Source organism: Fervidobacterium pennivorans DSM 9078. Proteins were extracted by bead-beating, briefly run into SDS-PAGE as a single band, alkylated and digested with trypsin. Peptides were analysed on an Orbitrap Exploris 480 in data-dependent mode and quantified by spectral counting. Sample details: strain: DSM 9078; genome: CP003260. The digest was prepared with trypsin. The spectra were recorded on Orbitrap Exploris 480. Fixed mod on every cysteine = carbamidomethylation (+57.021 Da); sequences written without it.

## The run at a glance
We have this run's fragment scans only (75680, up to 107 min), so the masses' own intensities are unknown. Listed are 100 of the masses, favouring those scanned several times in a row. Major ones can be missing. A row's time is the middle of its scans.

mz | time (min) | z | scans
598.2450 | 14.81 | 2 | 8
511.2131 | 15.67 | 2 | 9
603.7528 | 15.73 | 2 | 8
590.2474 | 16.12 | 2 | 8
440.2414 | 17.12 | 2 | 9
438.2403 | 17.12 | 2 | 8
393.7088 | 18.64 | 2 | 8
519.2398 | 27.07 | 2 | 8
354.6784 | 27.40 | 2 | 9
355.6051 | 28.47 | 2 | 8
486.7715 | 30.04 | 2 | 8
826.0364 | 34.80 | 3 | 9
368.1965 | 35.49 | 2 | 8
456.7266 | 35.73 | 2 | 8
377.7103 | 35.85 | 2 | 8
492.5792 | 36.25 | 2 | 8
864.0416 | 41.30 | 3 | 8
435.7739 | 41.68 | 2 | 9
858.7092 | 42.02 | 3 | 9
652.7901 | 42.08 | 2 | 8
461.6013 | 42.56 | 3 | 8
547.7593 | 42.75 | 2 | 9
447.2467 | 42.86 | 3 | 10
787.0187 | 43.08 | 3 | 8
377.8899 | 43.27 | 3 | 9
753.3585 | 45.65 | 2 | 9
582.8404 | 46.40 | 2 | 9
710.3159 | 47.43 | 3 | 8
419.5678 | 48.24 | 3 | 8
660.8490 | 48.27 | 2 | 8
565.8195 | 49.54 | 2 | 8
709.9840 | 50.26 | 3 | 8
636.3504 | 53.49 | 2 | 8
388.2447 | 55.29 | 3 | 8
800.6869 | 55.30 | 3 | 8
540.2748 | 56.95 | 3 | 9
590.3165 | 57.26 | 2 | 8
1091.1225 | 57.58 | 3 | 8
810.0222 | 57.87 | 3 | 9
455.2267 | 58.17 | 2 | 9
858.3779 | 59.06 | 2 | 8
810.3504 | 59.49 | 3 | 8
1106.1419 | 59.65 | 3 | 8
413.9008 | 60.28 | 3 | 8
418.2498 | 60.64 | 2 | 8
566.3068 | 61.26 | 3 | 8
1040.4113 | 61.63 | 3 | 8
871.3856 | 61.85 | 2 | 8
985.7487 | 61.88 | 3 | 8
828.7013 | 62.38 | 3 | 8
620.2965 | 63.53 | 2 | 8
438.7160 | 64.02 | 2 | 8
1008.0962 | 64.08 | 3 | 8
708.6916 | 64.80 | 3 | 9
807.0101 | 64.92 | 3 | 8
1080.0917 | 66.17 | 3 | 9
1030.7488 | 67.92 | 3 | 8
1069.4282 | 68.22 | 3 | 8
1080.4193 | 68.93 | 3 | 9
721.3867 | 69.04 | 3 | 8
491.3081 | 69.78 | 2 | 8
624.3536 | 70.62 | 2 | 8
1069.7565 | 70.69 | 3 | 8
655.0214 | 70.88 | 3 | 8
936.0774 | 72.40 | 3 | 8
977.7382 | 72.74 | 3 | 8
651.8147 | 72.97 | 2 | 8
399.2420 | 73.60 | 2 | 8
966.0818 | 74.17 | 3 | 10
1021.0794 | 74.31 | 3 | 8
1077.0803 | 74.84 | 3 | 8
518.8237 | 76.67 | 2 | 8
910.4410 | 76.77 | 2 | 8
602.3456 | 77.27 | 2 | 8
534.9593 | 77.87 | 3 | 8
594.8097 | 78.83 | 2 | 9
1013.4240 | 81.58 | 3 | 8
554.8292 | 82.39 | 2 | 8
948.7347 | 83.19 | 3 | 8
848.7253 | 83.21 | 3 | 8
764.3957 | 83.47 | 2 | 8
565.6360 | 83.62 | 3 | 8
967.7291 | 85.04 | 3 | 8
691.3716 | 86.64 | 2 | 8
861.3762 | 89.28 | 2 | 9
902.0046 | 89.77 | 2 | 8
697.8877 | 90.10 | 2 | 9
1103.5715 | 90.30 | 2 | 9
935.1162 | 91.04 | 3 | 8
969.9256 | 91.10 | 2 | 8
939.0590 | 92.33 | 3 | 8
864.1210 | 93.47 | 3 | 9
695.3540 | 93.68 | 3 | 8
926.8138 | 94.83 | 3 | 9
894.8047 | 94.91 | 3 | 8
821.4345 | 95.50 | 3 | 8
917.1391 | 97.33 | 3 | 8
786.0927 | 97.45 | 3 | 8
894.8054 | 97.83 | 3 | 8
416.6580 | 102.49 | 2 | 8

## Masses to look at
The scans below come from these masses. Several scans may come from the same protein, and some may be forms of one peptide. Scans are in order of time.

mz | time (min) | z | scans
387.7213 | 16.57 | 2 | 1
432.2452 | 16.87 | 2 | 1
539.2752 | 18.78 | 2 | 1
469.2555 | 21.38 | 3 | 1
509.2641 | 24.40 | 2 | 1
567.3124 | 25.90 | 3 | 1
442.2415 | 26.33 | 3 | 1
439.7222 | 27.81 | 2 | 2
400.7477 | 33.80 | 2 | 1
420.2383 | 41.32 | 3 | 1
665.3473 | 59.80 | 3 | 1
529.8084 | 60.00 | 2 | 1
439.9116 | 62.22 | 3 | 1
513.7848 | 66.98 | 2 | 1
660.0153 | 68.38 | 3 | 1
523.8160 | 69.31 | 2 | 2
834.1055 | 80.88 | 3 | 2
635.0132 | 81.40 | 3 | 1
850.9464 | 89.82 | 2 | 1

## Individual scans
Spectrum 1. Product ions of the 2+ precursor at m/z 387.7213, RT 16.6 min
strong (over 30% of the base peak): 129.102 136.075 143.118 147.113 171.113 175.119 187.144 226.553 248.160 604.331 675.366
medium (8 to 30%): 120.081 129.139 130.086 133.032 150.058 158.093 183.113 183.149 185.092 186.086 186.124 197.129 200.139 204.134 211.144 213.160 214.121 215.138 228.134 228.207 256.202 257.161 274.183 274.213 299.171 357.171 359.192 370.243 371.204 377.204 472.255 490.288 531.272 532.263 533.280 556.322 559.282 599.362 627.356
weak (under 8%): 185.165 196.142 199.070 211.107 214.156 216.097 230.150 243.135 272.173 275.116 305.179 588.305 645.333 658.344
Proposed peptide: VANLETK
Reliability: high, 99%
From: S-layer protein (Ferpe_0779, H9UBK3)
Ion assignments: y1-H2O 129.102, y1-NH3 130.086, a2 143.118, y1 147.113, b2 171.113, y2-H2O 230.150, y2 248.160, a3 257.161, internal-ANL 299.171, y3-H2O 359.192, y3 377.204, y4 490.288, y5 604.331, y6-NH3 658.344, y6 675.366

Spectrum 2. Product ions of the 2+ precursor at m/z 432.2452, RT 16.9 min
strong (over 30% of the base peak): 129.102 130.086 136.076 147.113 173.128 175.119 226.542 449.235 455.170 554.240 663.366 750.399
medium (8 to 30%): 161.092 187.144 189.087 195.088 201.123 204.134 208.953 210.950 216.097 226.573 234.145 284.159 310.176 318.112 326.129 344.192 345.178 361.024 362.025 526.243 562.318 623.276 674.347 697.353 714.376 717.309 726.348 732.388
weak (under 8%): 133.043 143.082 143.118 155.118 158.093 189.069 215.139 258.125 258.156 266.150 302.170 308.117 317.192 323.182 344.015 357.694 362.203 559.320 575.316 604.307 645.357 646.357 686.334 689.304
Proposed peptide: ISTLSQSK
Reliability: high, 99%
From: S-layer protein (Ferpe_0779, H9UBK3)
Ion assignments: y1-H2O 129.102, y1-NH3 130.086, y1 147.113, a2 173.128, b2 201.123, y2 234.145, b3-H2O 284.159, b3 302.170, y6-H2O 2+ 323.182, y3-H2O 344.192, y3-NH3 345.178, y3 362.203, y4 449.235, y5 562.318, y6-H2O 645.357, y6 663.366, y7-H2O 732.388, y7 750.399
Likely interfering peptide: HGMEVYK [z=2] - b2 195.088, y2 310.176, b3 326.129, b4 455.170, b5 554.240, y6 726.348

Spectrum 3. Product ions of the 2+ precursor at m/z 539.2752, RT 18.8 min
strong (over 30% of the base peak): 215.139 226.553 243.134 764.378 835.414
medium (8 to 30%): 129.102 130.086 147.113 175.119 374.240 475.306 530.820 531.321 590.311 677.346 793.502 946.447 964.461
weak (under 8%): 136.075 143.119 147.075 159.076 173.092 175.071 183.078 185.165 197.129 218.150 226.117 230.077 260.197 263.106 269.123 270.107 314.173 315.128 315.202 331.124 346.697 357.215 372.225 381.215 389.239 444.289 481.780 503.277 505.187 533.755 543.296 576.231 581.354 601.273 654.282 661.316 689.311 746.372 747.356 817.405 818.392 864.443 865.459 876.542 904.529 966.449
Proposed peptide: LEASSSENIK
Reliability: high, 99%
From: S-layer protein (Ferpe_0779, H9UBK3)
Ion assignments: y1-H2O 129.102, y1-NH3 130.086, internal-SS-CO 147.075, y1 147.113, internal-AS 159.076, internal-SS 175.071, a2 215.139, b2 243.134, y2 260.197, b3 314.173, internal-SEN 331.124, y3-NH3 357.215, y3 374.240, y4 503.277, y5 590.311, y6 677.346, y7-H2O 746.372, y7-NH3 747.356, y7 764.378, y8-H2O 817.405, y8-NH3 818.392, y8 835.414, y9-H2O 946.447, y9 964.461

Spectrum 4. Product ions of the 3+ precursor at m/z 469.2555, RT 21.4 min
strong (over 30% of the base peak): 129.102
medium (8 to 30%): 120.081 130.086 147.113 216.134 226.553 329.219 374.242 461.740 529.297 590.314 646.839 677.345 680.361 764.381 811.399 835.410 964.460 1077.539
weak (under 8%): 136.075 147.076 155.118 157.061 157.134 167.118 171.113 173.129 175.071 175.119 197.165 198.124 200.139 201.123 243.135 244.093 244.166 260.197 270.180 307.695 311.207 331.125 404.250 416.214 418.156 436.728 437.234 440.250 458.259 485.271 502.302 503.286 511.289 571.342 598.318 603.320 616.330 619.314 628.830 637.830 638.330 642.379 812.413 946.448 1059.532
Compared with scan 3, the neutral mass is about 328.21 Da heavier. Shared peaks include that scan's y2, y3, y4, y5, y6, y7, y8 and y9. Shifted by that mass: that scan's b2 to 571.342 (b5 here), b3 to 642.379 (b6 here).
Proposed peptide: ISKLEASSSENIK
Reliability: high, 99%
From: S-layer protein (Ferpe_0779, H9UBK3)
Ion assignments: y1-H2O 129.102, y1-NH3 130.086, internal-SS-CO 147.076, y1 147.113, internal-SS-H2O 157.061, a2 173.129, internal-SS 175.071, internal-SK-H2O 198.124, b2 201.123, internal-SK 216.134, y4-H2O 2+ 243.135, internal-EN 244.093, y2 260.197, b3-H2O 311.207, b3 329.219, internal-SEN 331.125, y3 374.242, internal-SSEN 418.156, internal-SKLE 458.259, y4-H2O 485.271, y4 503.286, b5 571.342, y5 590.314, y11 2+ 603.320, y12-H2O 2+ 637.830, y12-NH3 2+ 638.330, b6 642.379, y12 2+ 646.839, y6 677.345, y7 764.381, y8 835.410, y9-H2O 946.448, y9 964.460, y10-H2O 1059.532, y10 1077.539

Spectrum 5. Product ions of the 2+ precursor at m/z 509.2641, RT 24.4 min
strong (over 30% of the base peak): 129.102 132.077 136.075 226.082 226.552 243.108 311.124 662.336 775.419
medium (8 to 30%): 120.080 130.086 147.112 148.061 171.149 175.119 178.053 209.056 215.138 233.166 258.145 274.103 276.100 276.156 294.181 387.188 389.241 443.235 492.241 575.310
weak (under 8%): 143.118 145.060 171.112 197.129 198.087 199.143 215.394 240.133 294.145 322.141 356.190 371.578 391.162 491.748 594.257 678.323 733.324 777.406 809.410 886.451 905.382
Proposed peptide: NQLSGEIEK
Reliability: high, 99%
From: S-layer protein (Ferpe_0779, H9UBK3)
Ion assignments: y1-H2O 129.102, y1-NH3 130.086, y1 147.112, b2-NH3 226.082, b2 243.108, y2-H2O 258.145, internal-SGE 274.103, y2 276.156, b3 356.190, internal-LSGE 387.188, y3 389.241, y8-H2O 2+ 443.235, y5 575.310, y6 662.336, y7 775.419, y8-NH3 886.451

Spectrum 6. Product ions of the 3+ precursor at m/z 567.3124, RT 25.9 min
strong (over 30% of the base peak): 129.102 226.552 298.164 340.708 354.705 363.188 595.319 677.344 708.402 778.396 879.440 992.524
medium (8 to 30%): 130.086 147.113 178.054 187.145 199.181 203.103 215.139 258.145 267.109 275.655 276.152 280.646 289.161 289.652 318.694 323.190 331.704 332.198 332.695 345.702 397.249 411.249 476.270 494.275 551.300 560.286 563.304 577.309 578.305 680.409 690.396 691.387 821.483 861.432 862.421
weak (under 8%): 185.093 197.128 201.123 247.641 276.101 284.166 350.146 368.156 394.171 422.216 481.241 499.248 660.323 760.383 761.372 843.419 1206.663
Proposed peptide: KVEHTIITTNSLSEK
Reliability: high, 99%
From: S-layer protein (Ferpe_0779, H9UBK3)
Ion assignments: y1-H2O 129.102, y1-NH3 130.086, y1 147.113, internal-TT-H2O 185.093, internal-TI-CO 187.145, internal-TI-H2O 197.128, internal-SL 201.123, internal-TT 203.103, internal-TI 215.139, b4 2+ 247.641, y2-H2O 258.145, internal-EH 267.109, y2 276.152, b5-H2O 2+ 289.161, b5-NH3 2+ 289.652, b5 2+ 298.164, b6-H2O 2+ 345.702, internal-EHT-H2O 350.146, b6 2+ 354.705, y3 363.188, internal-EHT 368.156, b7 2+ 411.249, y4 476.270, internal-EHTI 481.241, b4 494.275, y5 563.304, b5-H2O 577.309, b5 595.319, y6-NH3 660.323, y6 677.344, a6 680.409, b6-H2O 690.396, b6-NH3 691.387, b6 708.402, y7-H2O 760.383, y7-NH3 761.372, y7 778.396, b7 821.483, y8-H2O 861.432, y8-NH3 862.421, y8 879.440, y9 992.524, y11 1206.663

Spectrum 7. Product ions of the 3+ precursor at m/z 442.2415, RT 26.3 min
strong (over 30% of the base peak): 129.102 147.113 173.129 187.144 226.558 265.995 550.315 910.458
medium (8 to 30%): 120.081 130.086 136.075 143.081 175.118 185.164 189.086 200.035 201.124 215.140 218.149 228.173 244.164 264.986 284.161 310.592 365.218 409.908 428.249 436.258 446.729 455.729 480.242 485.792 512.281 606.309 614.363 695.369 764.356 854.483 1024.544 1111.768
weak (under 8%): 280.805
Compared with scan 2, the neutral mass is about 461.23 Da heavier. The peaks in common include that scan's b2 and y1. Moved by the same mass: that scan's y2 to 695.369 (y6 here), y4 to 910.458 (y8 here).
Proposed peptide: ISTLSQSKDFAK
Reliability: high, 99%
From: S-layer protein (Ferpe_0779, H9UBK3)
Ion assignments: imm. F 120.081, y1-H2O 129.102, y1-NH3 130.086, y1 147.113, a2 173.129, b2 201.124, y2 218.149, b3-H2O 284.161, y3 365.218, y8-H2O 2+ 446.729, y8 2+ 455.729, y4 480.242, y9 2+ 512.281, y11 2+ 606.309, y6 695.369, y8 910.458

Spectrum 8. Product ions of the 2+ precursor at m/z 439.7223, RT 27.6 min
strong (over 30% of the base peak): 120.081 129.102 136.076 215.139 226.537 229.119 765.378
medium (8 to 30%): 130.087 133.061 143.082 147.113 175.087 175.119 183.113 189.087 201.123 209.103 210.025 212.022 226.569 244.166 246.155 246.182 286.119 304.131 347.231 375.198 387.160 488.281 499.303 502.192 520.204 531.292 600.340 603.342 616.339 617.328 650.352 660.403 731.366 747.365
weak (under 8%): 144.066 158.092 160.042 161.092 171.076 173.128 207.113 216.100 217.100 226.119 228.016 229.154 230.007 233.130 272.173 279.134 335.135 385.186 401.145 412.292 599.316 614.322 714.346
Proposed peptide: FDQLEAR
Reliability: high, 99%
From: S-layer protein (Ferpe_0779, H9UBK3)
Ion assignments: imm. F 120.081, y1-NH3 158.092, y1 175.119, y2 246.155, y3 375.198, y4 488.281, y5-NH3 599.316, y5 616.339, y6-NH3 714.346, y6 731.366

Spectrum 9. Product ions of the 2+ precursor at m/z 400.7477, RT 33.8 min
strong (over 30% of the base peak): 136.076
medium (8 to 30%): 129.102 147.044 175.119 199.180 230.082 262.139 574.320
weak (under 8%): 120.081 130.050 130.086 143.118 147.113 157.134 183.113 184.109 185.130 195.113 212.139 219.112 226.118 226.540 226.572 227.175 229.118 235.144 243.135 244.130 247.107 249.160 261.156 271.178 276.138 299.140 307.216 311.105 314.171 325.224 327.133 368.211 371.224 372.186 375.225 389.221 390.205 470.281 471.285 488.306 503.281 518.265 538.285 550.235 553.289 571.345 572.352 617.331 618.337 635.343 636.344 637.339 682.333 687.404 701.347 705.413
Proposed peptide: LLAIENK
Reliability: high, 99%
From: S-layer protein (Ferpe_0779, H9UBK3)
Ion assignments: y1-H2O 129.102, y1-NH3 130.086, y1 147.113, a2 199.180, b2 227.175, y2-NH3 244.130, y2 261.156, y3-H2O 372.186, y4 503.281, y5 574.320, y6 687.404

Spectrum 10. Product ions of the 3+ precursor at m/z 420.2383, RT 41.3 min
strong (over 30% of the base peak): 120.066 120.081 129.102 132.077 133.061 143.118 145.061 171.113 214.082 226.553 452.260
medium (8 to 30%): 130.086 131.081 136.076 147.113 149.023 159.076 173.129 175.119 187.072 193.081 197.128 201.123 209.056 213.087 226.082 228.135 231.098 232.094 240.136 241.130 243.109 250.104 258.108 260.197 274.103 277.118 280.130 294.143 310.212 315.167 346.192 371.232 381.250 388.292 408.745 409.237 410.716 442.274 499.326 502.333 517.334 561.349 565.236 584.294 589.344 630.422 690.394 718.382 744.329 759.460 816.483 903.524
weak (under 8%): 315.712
Compared with scan 5, the neutral mass is about 241.18 Da heavier. Shared peaks include that scan's b2 and y1. Shifted by that mass: scan 5's y2 to 517.334 (y4 here), y3 to 630.422 (y5 here), y5 to 816.483 (y7 here).
Proposed peptide: NQLSGEIEKLK
Reliability: high, 99%
From: S-layer protein (Ferpe_0779, H9UBK3)
Ion assignments: y1-H2O 129.102, y1-NH3 130.086, y1 147.113, b2-NH3 226.082, b2 243.109, y2 260.197, internal-SGE 274.103, y5 2+ 315.712, y6-H2O 2+ 371.232, y3 388.292, y7 2+ 408.745, y8 2+ 452.260, y4-H2O 499.326, y4 517.334, y5 630.422, y6 759.460, y7 816.483

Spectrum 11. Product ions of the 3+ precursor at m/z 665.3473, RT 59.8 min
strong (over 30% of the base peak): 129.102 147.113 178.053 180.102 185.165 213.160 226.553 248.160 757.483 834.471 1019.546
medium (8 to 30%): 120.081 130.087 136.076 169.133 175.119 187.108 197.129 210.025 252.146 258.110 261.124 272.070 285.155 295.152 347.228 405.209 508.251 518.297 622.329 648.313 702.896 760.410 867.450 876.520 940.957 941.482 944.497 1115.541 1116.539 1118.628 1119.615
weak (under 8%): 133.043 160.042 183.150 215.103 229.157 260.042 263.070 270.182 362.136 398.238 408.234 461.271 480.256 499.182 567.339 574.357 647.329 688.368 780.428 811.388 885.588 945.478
Proposed peptide: IM[Oxidation]DVDSNGNFKPSLLVTK
Reliability: high, 99%
From: S-layer protein (Ferpe_0779, H9UBK3)
Ion assignments: imm. F 120.081, y1-H2O 129.102, y1-NH3 130.087, y1 147.113, b2-CH4SO 197.129, y2 248.160, b2 261.124, y3 347.228, y13 2+ 702.896, y7 757.483, y14 2+ 760.410, y16 2+ 867.450, y8 885.588
Likely interfering peptide: VLVGQPYLTNVK [z=2] - b2 213.160, y4 461.271, y5 574.357, y7 834.471, y9 1019.546

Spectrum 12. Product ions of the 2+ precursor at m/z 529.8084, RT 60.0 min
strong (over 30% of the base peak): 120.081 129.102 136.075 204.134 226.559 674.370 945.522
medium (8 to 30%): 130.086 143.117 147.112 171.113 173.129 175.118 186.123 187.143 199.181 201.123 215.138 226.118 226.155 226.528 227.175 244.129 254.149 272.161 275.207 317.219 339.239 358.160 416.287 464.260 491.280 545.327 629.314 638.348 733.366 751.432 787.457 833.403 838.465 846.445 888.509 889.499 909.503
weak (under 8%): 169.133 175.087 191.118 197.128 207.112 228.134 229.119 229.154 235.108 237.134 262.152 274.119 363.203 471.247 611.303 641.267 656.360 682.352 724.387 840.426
Proposed peptide: LGTIEEVIGK
Reliability: medium, 75%
Runners-up: IGTIEEVLGK [very low, 25%]
From: S-layer protein (Ferpe_0779, H9UBK3)
Ion assignments (first sequence): y1-H2O 129.102, y1-NH3 130.086, a2 143.117, y1 147.112, b2 171.113, y2-H2O 186.123, y2 204.134, b3-H2O 254.149, b3 272.161, y3 317.219, internal-EEV 358.160, y4 416.287, y9-H2O 2+ 464.260, internal-IEEV 471.247, y5 545.327, y6-H2O 656.360, y6 674.370, b7-H2O 724.387, y7 787.457, y8 888.509, y9 945.522

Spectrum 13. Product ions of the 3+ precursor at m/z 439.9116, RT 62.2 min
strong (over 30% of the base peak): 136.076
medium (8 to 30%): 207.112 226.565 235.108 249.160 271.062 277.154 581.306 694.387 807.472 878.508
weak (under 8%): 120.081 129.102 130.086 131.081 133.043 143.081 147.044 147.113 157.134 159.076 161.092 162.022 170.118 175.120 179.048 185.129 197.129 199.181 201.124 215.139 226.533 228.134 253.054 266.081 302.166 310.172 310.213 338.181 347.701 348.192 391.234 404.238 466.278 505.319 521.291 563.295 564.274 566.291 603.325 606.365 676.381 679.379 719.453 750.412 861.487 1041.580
Proposed peptide: YLYALIDRYK
Reliability: high, 99%
From: S-layer protein (Ferpe_0779, H9UBK3)
Ion assignments: y1-H2O 129.102, y1-NH3 130.086, imm. Y 136.076, y1 147.113, internal-AL-CO 157.134, internal-AL 185.129, internal-YA-CO 207.112, internal-YA 235.108, a2 249.160, b2 277.154, y2 310.172, y5 2+ 347.701, internal-LYA 348.192, y6 2+ 404.238, y3 466.278, y8 2+ 521.291, y4-H2O 563.295, y4-NH3 564.274, y4 581.306, y5-H2O 676.381, y5 694.387, y6 807.472, y7-NH3 861.487, y7 878.508, y8 1041.580

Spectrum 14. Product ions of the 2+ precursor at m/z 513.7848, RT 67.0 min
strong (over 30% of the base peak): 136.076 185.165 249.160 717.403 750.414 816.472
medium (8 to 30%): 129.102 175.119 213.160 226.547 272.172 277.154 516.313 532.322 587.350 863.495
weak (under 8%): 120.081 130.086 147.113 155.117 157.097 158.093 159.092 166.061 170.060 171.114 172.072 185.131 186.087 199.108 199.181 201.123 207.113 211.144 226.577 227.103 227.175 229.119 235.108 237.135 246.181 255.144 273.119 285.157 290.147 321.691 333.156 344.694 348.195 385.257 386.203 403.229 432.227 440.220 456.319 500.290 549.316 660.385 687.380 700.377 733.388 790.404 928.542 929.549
Relative to scan 13, this peptide measures about 291.16 Da lighter. Shared peaks include scan 13's b2. Moved by the same mass: that scan's y3 to 175.119 (y1 here), y4 to 290.147 (y2 here), y5 to 403.229 (y3 here), y6 to 516.313 (y4 here), y7 to 587.350 (y5 here).
Proposed peptide: YLYALIDR
Reliability: medium, 75%
Runners-up: YLYAIIDR [very low, 25%]
From: S-layer protein (Ferpe_0779, H9UBK3)
Ion assignments (first sequence): imm. Y 136.076, y1-NH3 158.093, y1 175.119, internal-LI-CO 199.181, internal-ID-CO 201.123, internal-YA-CO 207.113, internal-LI 227.175, internal-ID 229.119, internal-YA 235.108, a2 249.160, y2-NH3 273.119, b2 277.154, y2 290.147, y3-NH3 386.203, y3 403.229, b3 440.220, y4 516.313, y5 587.350, y6-NH3 733.388, y6 750.414, y7 863.495

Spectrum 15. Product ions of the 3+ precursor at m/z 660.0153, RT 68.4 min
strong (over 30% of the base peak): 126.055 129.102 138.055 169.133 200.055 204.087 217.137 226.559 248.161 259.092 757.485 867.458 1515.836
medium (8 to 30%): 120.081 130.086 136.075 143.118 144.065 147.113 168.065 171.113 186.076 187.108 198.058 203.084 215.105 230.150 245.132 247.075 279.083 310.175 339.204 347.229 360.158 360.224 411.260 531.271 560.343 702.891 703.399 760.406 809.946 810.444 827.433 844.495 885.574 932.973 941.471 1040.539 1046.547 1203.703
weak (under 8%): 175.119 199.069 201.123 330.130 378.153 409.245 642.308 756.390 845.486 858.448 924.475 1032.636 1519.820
Against scan 11, this peptide measures about 16.00 Da lighter. Shared peaks include that scan's y1, y2, y3, y7, y8, y13 2+, y14 2+ and y16 2+. Moved by the same mass: scan 11's b2 to 245.132.
Proposed peptide: IMDVDSNGNFKPSLLVTK
Reliability: high, 99%
From: S-layer protein (Ferpe_0779, H9UBK3)
Ion assignments: imm. F 120.081, y1-H2O 129.102, y1-NH3 130.086, y1 147.113, a2 217.137, y2-H2O 230.150, b2 245.132, y2 248.161, internal-DVD 330.130, y3 347.229, b3 360.158, internal-PSLL 411.260, y13 2+ 702.891, y7 757.485, y14 2+ 760.406, y15 2+ 809.946, y15 2+ isotope 810.444, y16-H2O 2+ 858.448, y16 2+ 867.458, y8 885.574, y17-NH3 2+ 924.475, y17 2+ 932.973, y9 1032.636, y11 1203.703, y14 1519.820
Likely interfering peptide: M[Oxidation]MVNAFAEVYK [z=2] - b2 279.083, y2 310.175, b3 378.153, y3 409.245, y6 756.390, y7 827.433, y8 941.471, y9 1040.539

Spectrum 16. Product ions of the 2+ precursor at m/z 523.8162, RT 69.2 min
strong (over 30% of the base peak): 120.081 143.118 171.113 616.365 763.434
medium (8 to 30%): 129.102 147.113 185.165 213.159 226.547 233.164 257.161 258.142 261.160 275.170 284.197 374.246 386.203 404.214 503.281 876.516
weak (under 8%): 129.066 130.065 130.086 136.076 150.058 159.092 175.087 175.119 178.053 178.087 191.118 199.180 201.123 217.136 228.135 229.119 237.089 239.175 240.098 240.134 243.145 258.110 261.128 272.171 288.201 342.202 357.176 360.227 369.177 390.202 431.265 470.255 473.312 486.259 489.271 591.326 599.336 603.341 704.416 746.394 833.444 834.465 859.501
Proposed peptide: AVLFLVEQK
Reliability: high, 99%
From: S-layer protein (Ferpe_0779, H9UBK3)
Ion assignments: imm. F 120.081, y1-H2O 129.102, y1-NH3 130.086, a2 143.118, y1 147.113, b2 171.113, internal-VL-CO 185.165, internal-VE-CO 201.123, internal-VL 213.159, internal-VE 229.119, internal-LF-CO 233.164, internal-EQ-H2O 240.098, y2-H2O 257.161, internal-EQ 258.110, y2-NH3 258.142, internal-LF 261.160, y2 275.170, b3 284.197, internal-LVE 342.202, internal-VEQ 357.176, internal-VLF 360.227, internal-LFL 374.246, y3-H2O 386.203, y3 404.214, b4 431.265, internal-VLFL 473.312, y4-NH3 486.259, internal-FLVE 489.271, y4 503.281, y5-NH3 599.336, y5 616.365, y6 763.434, y7 876.516

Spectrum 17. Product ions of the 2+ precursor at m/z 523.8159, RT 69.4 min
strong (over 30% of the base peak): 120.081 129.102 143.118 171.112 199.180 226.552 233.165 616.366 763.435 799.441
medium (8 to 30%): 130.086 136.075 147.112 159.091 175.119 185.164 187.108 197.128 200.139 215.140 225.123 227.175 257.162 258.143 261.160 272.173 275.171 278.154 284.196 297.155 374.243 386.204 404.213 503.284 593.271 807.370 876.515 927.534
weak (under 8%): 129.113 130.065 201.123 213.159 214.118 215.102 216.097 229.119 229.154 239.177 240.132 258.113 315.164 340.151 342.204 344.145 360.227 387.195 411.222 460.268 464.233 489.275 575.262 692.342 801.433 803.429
Same precursor as scan 16 and at about the same time. Recurring here: scan 16's b3, y1, y2, y3, y4, y5, y6 and y7.
Proposed peptide: AVLFLVEQK
Reliability: high, 99%
From: S-layer protein (Ferpe_0779, H9UBK3)
Ion assignments: imm. F 120.081, y1-H2O 129.102, y1-NH3 130.086, a2 143.118, y1 147.112, b2 171.112, internal-VL-CO 185.164, internal-VE-CO 201.123, internal-VL 213.159, internal-VE 229.119, internal-LF-CO 233.165, y2-H2O 257.162, y2-NH3 258.143, internal-LF 261.160, y2 275.171, b3 284.196, internal-LVE 342.204, internal-VLF 360.227, internal-LFL 374.243, y3-H2O 386.204, y3 404.213, y4 503.284, y5 616.366, y6 763.435, y7 876.515

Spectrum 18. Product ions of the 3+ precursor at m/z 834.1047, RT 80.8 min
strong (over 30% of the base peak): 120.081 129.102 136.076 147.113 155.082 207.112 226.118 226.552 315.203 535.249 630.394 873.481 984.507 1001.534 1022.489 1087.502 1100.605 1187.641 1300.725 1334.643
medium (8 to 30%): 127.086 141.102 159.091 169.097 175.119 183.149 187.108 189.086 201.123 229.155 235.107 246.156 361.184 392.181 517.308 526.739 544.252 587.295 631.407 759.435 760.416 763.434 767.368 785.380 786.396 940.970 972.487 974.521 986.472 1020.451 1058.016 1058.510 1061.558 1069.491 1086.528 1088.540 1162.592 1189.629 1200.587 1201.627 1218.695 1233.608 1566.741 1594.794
Proposed peptide: STNPSKDQQTIISVQNELSALAR
Reliability: high, 99%
From: S-layer protein (Ferpe_0779, H9UBK3)
Ion assignments: y1 175.119, b2 189.086, y2 246.156, y5 517.308, b10-H2O 2+ 535.249, b10 2+ 544.252, y6 630.394, y7 759.435, y8 873.481, y9-NH3 984.507, y9 1001.534, b10-H2O 1069.491, b10 1087.502, y10 1100.605, y11 1187.641, b11 1200.587, y12 1300.725

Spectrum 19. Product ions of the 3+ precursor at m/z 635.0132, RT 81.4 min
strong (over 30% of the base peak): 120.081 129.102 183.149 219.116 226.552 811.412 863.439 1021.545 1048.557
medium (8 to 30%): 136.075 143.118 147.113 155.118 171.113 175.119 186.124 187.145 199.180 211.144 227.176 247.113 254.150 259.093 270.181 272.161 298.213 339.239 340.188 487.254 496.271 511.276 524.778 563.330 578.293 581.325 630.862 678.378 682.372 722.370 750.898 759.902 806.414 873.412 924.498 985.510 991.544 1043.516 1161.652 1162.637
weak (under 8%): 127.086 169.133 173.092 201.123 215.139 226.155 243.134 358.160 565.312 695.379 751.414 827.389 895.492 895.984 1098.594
Proposed peptide: LGTIEEVIGKGQDFLQR
Reliability: medium, 75%
Runners-up: IGTIEEVLGKGQDFLQR [very low, 25%]
From: S-layer protein (Ferpe_0779, H9UBK3)
Ion assignments (first sequence): imm. F 120.081, a2 143.118, b2 171.113, y1 175.119, b3-H2O 254.150, internal-VIG 270.181, b3 272.161, internal-EEV 358.160, y8 2+ 496.271, y9 2+ 524.778, y4 563.330, y10 2+ 581.325, y11 2+ 630.862, y12 2+ 695.379, y13-H2O 2+ 750.898, y13 2+ 759.902, y6 806.414, y7 863.439, y8 991.544, y9 1048.557, y10 1161.652
Likely interfering peptide: M[Oxidation]VPIEFVFNR [z=2] - b2 247.113, y5 682.372, y6 811.412, y7 924.498, y8 1021.545

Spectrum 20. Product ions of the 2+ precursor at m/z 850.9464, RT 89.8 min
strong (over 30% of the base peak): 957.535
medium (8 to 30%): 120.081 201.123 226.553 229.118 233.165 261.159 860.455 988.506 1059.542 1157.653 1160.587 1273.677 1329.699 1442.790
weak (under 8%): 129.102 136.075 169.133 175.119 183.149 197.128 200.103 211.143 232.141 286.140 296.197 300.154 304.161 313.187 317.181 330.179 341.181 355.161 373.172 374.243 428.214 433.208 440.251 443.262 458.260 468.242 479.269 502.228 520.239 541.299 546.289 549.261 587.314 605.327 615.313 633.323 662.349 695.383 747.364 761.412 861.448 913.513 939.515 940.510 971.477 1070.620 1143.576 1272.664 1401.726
Proposed peptide: DIAQLTAQINSLEER
Reliability: high, 99%
From: S-layer protein (Ferpe_0779, H9UBK3)
Ion assignments: y1 175.119, a2 201.123, b2 229.118, b3 300.154, y2 304.161, internal-IAQ 313.187, b4 428.214, y3 433.208, b5 541.299, y4 546.289, y5-H2O 615.313, y5 633.323, y6 747.364, y7 860.455, y8-NH3 971.477, y8 988.506, y9 1059.542, y10 1160.587, y11 1273.677, y12 1401.726

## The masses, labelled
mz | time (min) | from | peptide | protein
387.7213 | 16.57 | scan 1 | VANLETK | S-layer protein (H9UBK3)
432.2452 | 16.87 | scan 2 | ISTLSQSK | S-layer protein (H9UBK3)
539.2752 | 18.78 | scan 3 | LEASSSENIK | S-layer protein (H9UBK3)
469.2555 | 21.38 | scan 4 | ISKLEASSSENIK | S-layer protein (H9UBK3)
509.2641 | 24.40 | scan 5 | NQLSGEIEK | S-layer protein (H9UBK3)
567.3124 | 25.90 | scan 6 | KVEHTIITTNSLSEK | S-layer protein (H9UBK3)
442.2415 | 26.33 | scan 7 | ISTLSQSKDFAK | S-layer protein (H9UBK3)
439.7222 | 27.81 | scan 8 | FDQLEAR | S-layer protein (H9UBK3)
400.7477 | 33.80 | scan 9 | LLAIENK | S-layer protein (H9UBK3)
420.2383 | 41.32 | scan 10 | NQLSGEIEKLK | S-layer protein (H9UBK3)
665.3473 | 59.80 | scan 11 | IM[Oxidation]DVDSNGNFKPSLLVTK | S-layer protein (H9UBK3)
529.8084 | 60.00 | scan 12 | LGTIEEVIGK (I or L uncertain) | S-layer protein (H9UBK3)
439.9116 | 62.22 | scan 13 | YLYALIDRYK | S-layer protein (H9UBK3)
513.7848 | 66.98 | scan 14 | YLYALIDR (I or L uncertain) | S-layer protein (H9UBK3)
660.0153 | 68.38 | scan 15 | IMDVDSNGNFKPSLLVTK | S-layer protein (H9UBK3)
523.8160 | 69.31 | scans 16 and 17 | AVLFLVEQK | S-layer protein (H9UBK3)
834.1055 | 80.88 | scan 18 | STNPSKDQQTIISVQNELSALAR | S-layer protein (H9UBK3)
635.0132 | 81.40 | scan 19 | LGTIEEVIGKGQDFLQR (I or L uncertain) | S-layer protein (H9UBK3)
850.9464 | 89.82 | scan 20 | DIAQLTAQINSLEER | S-layer protein (H9UBK3)

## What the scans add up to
- Scans 1, 2, 3, 4, 5, 6, 7, 8, 9, 10, 11, 12, 13, 14, 15, 16, 17, 18, 19 and 20: 18 peptides of S-layer protein (Ferpe_0779, H9UBK3). These scans cover residues 43-69, 75-84, 135-171, 180-206, 234-261, 276-286, 289-305 and 328-334 of its 425 residues.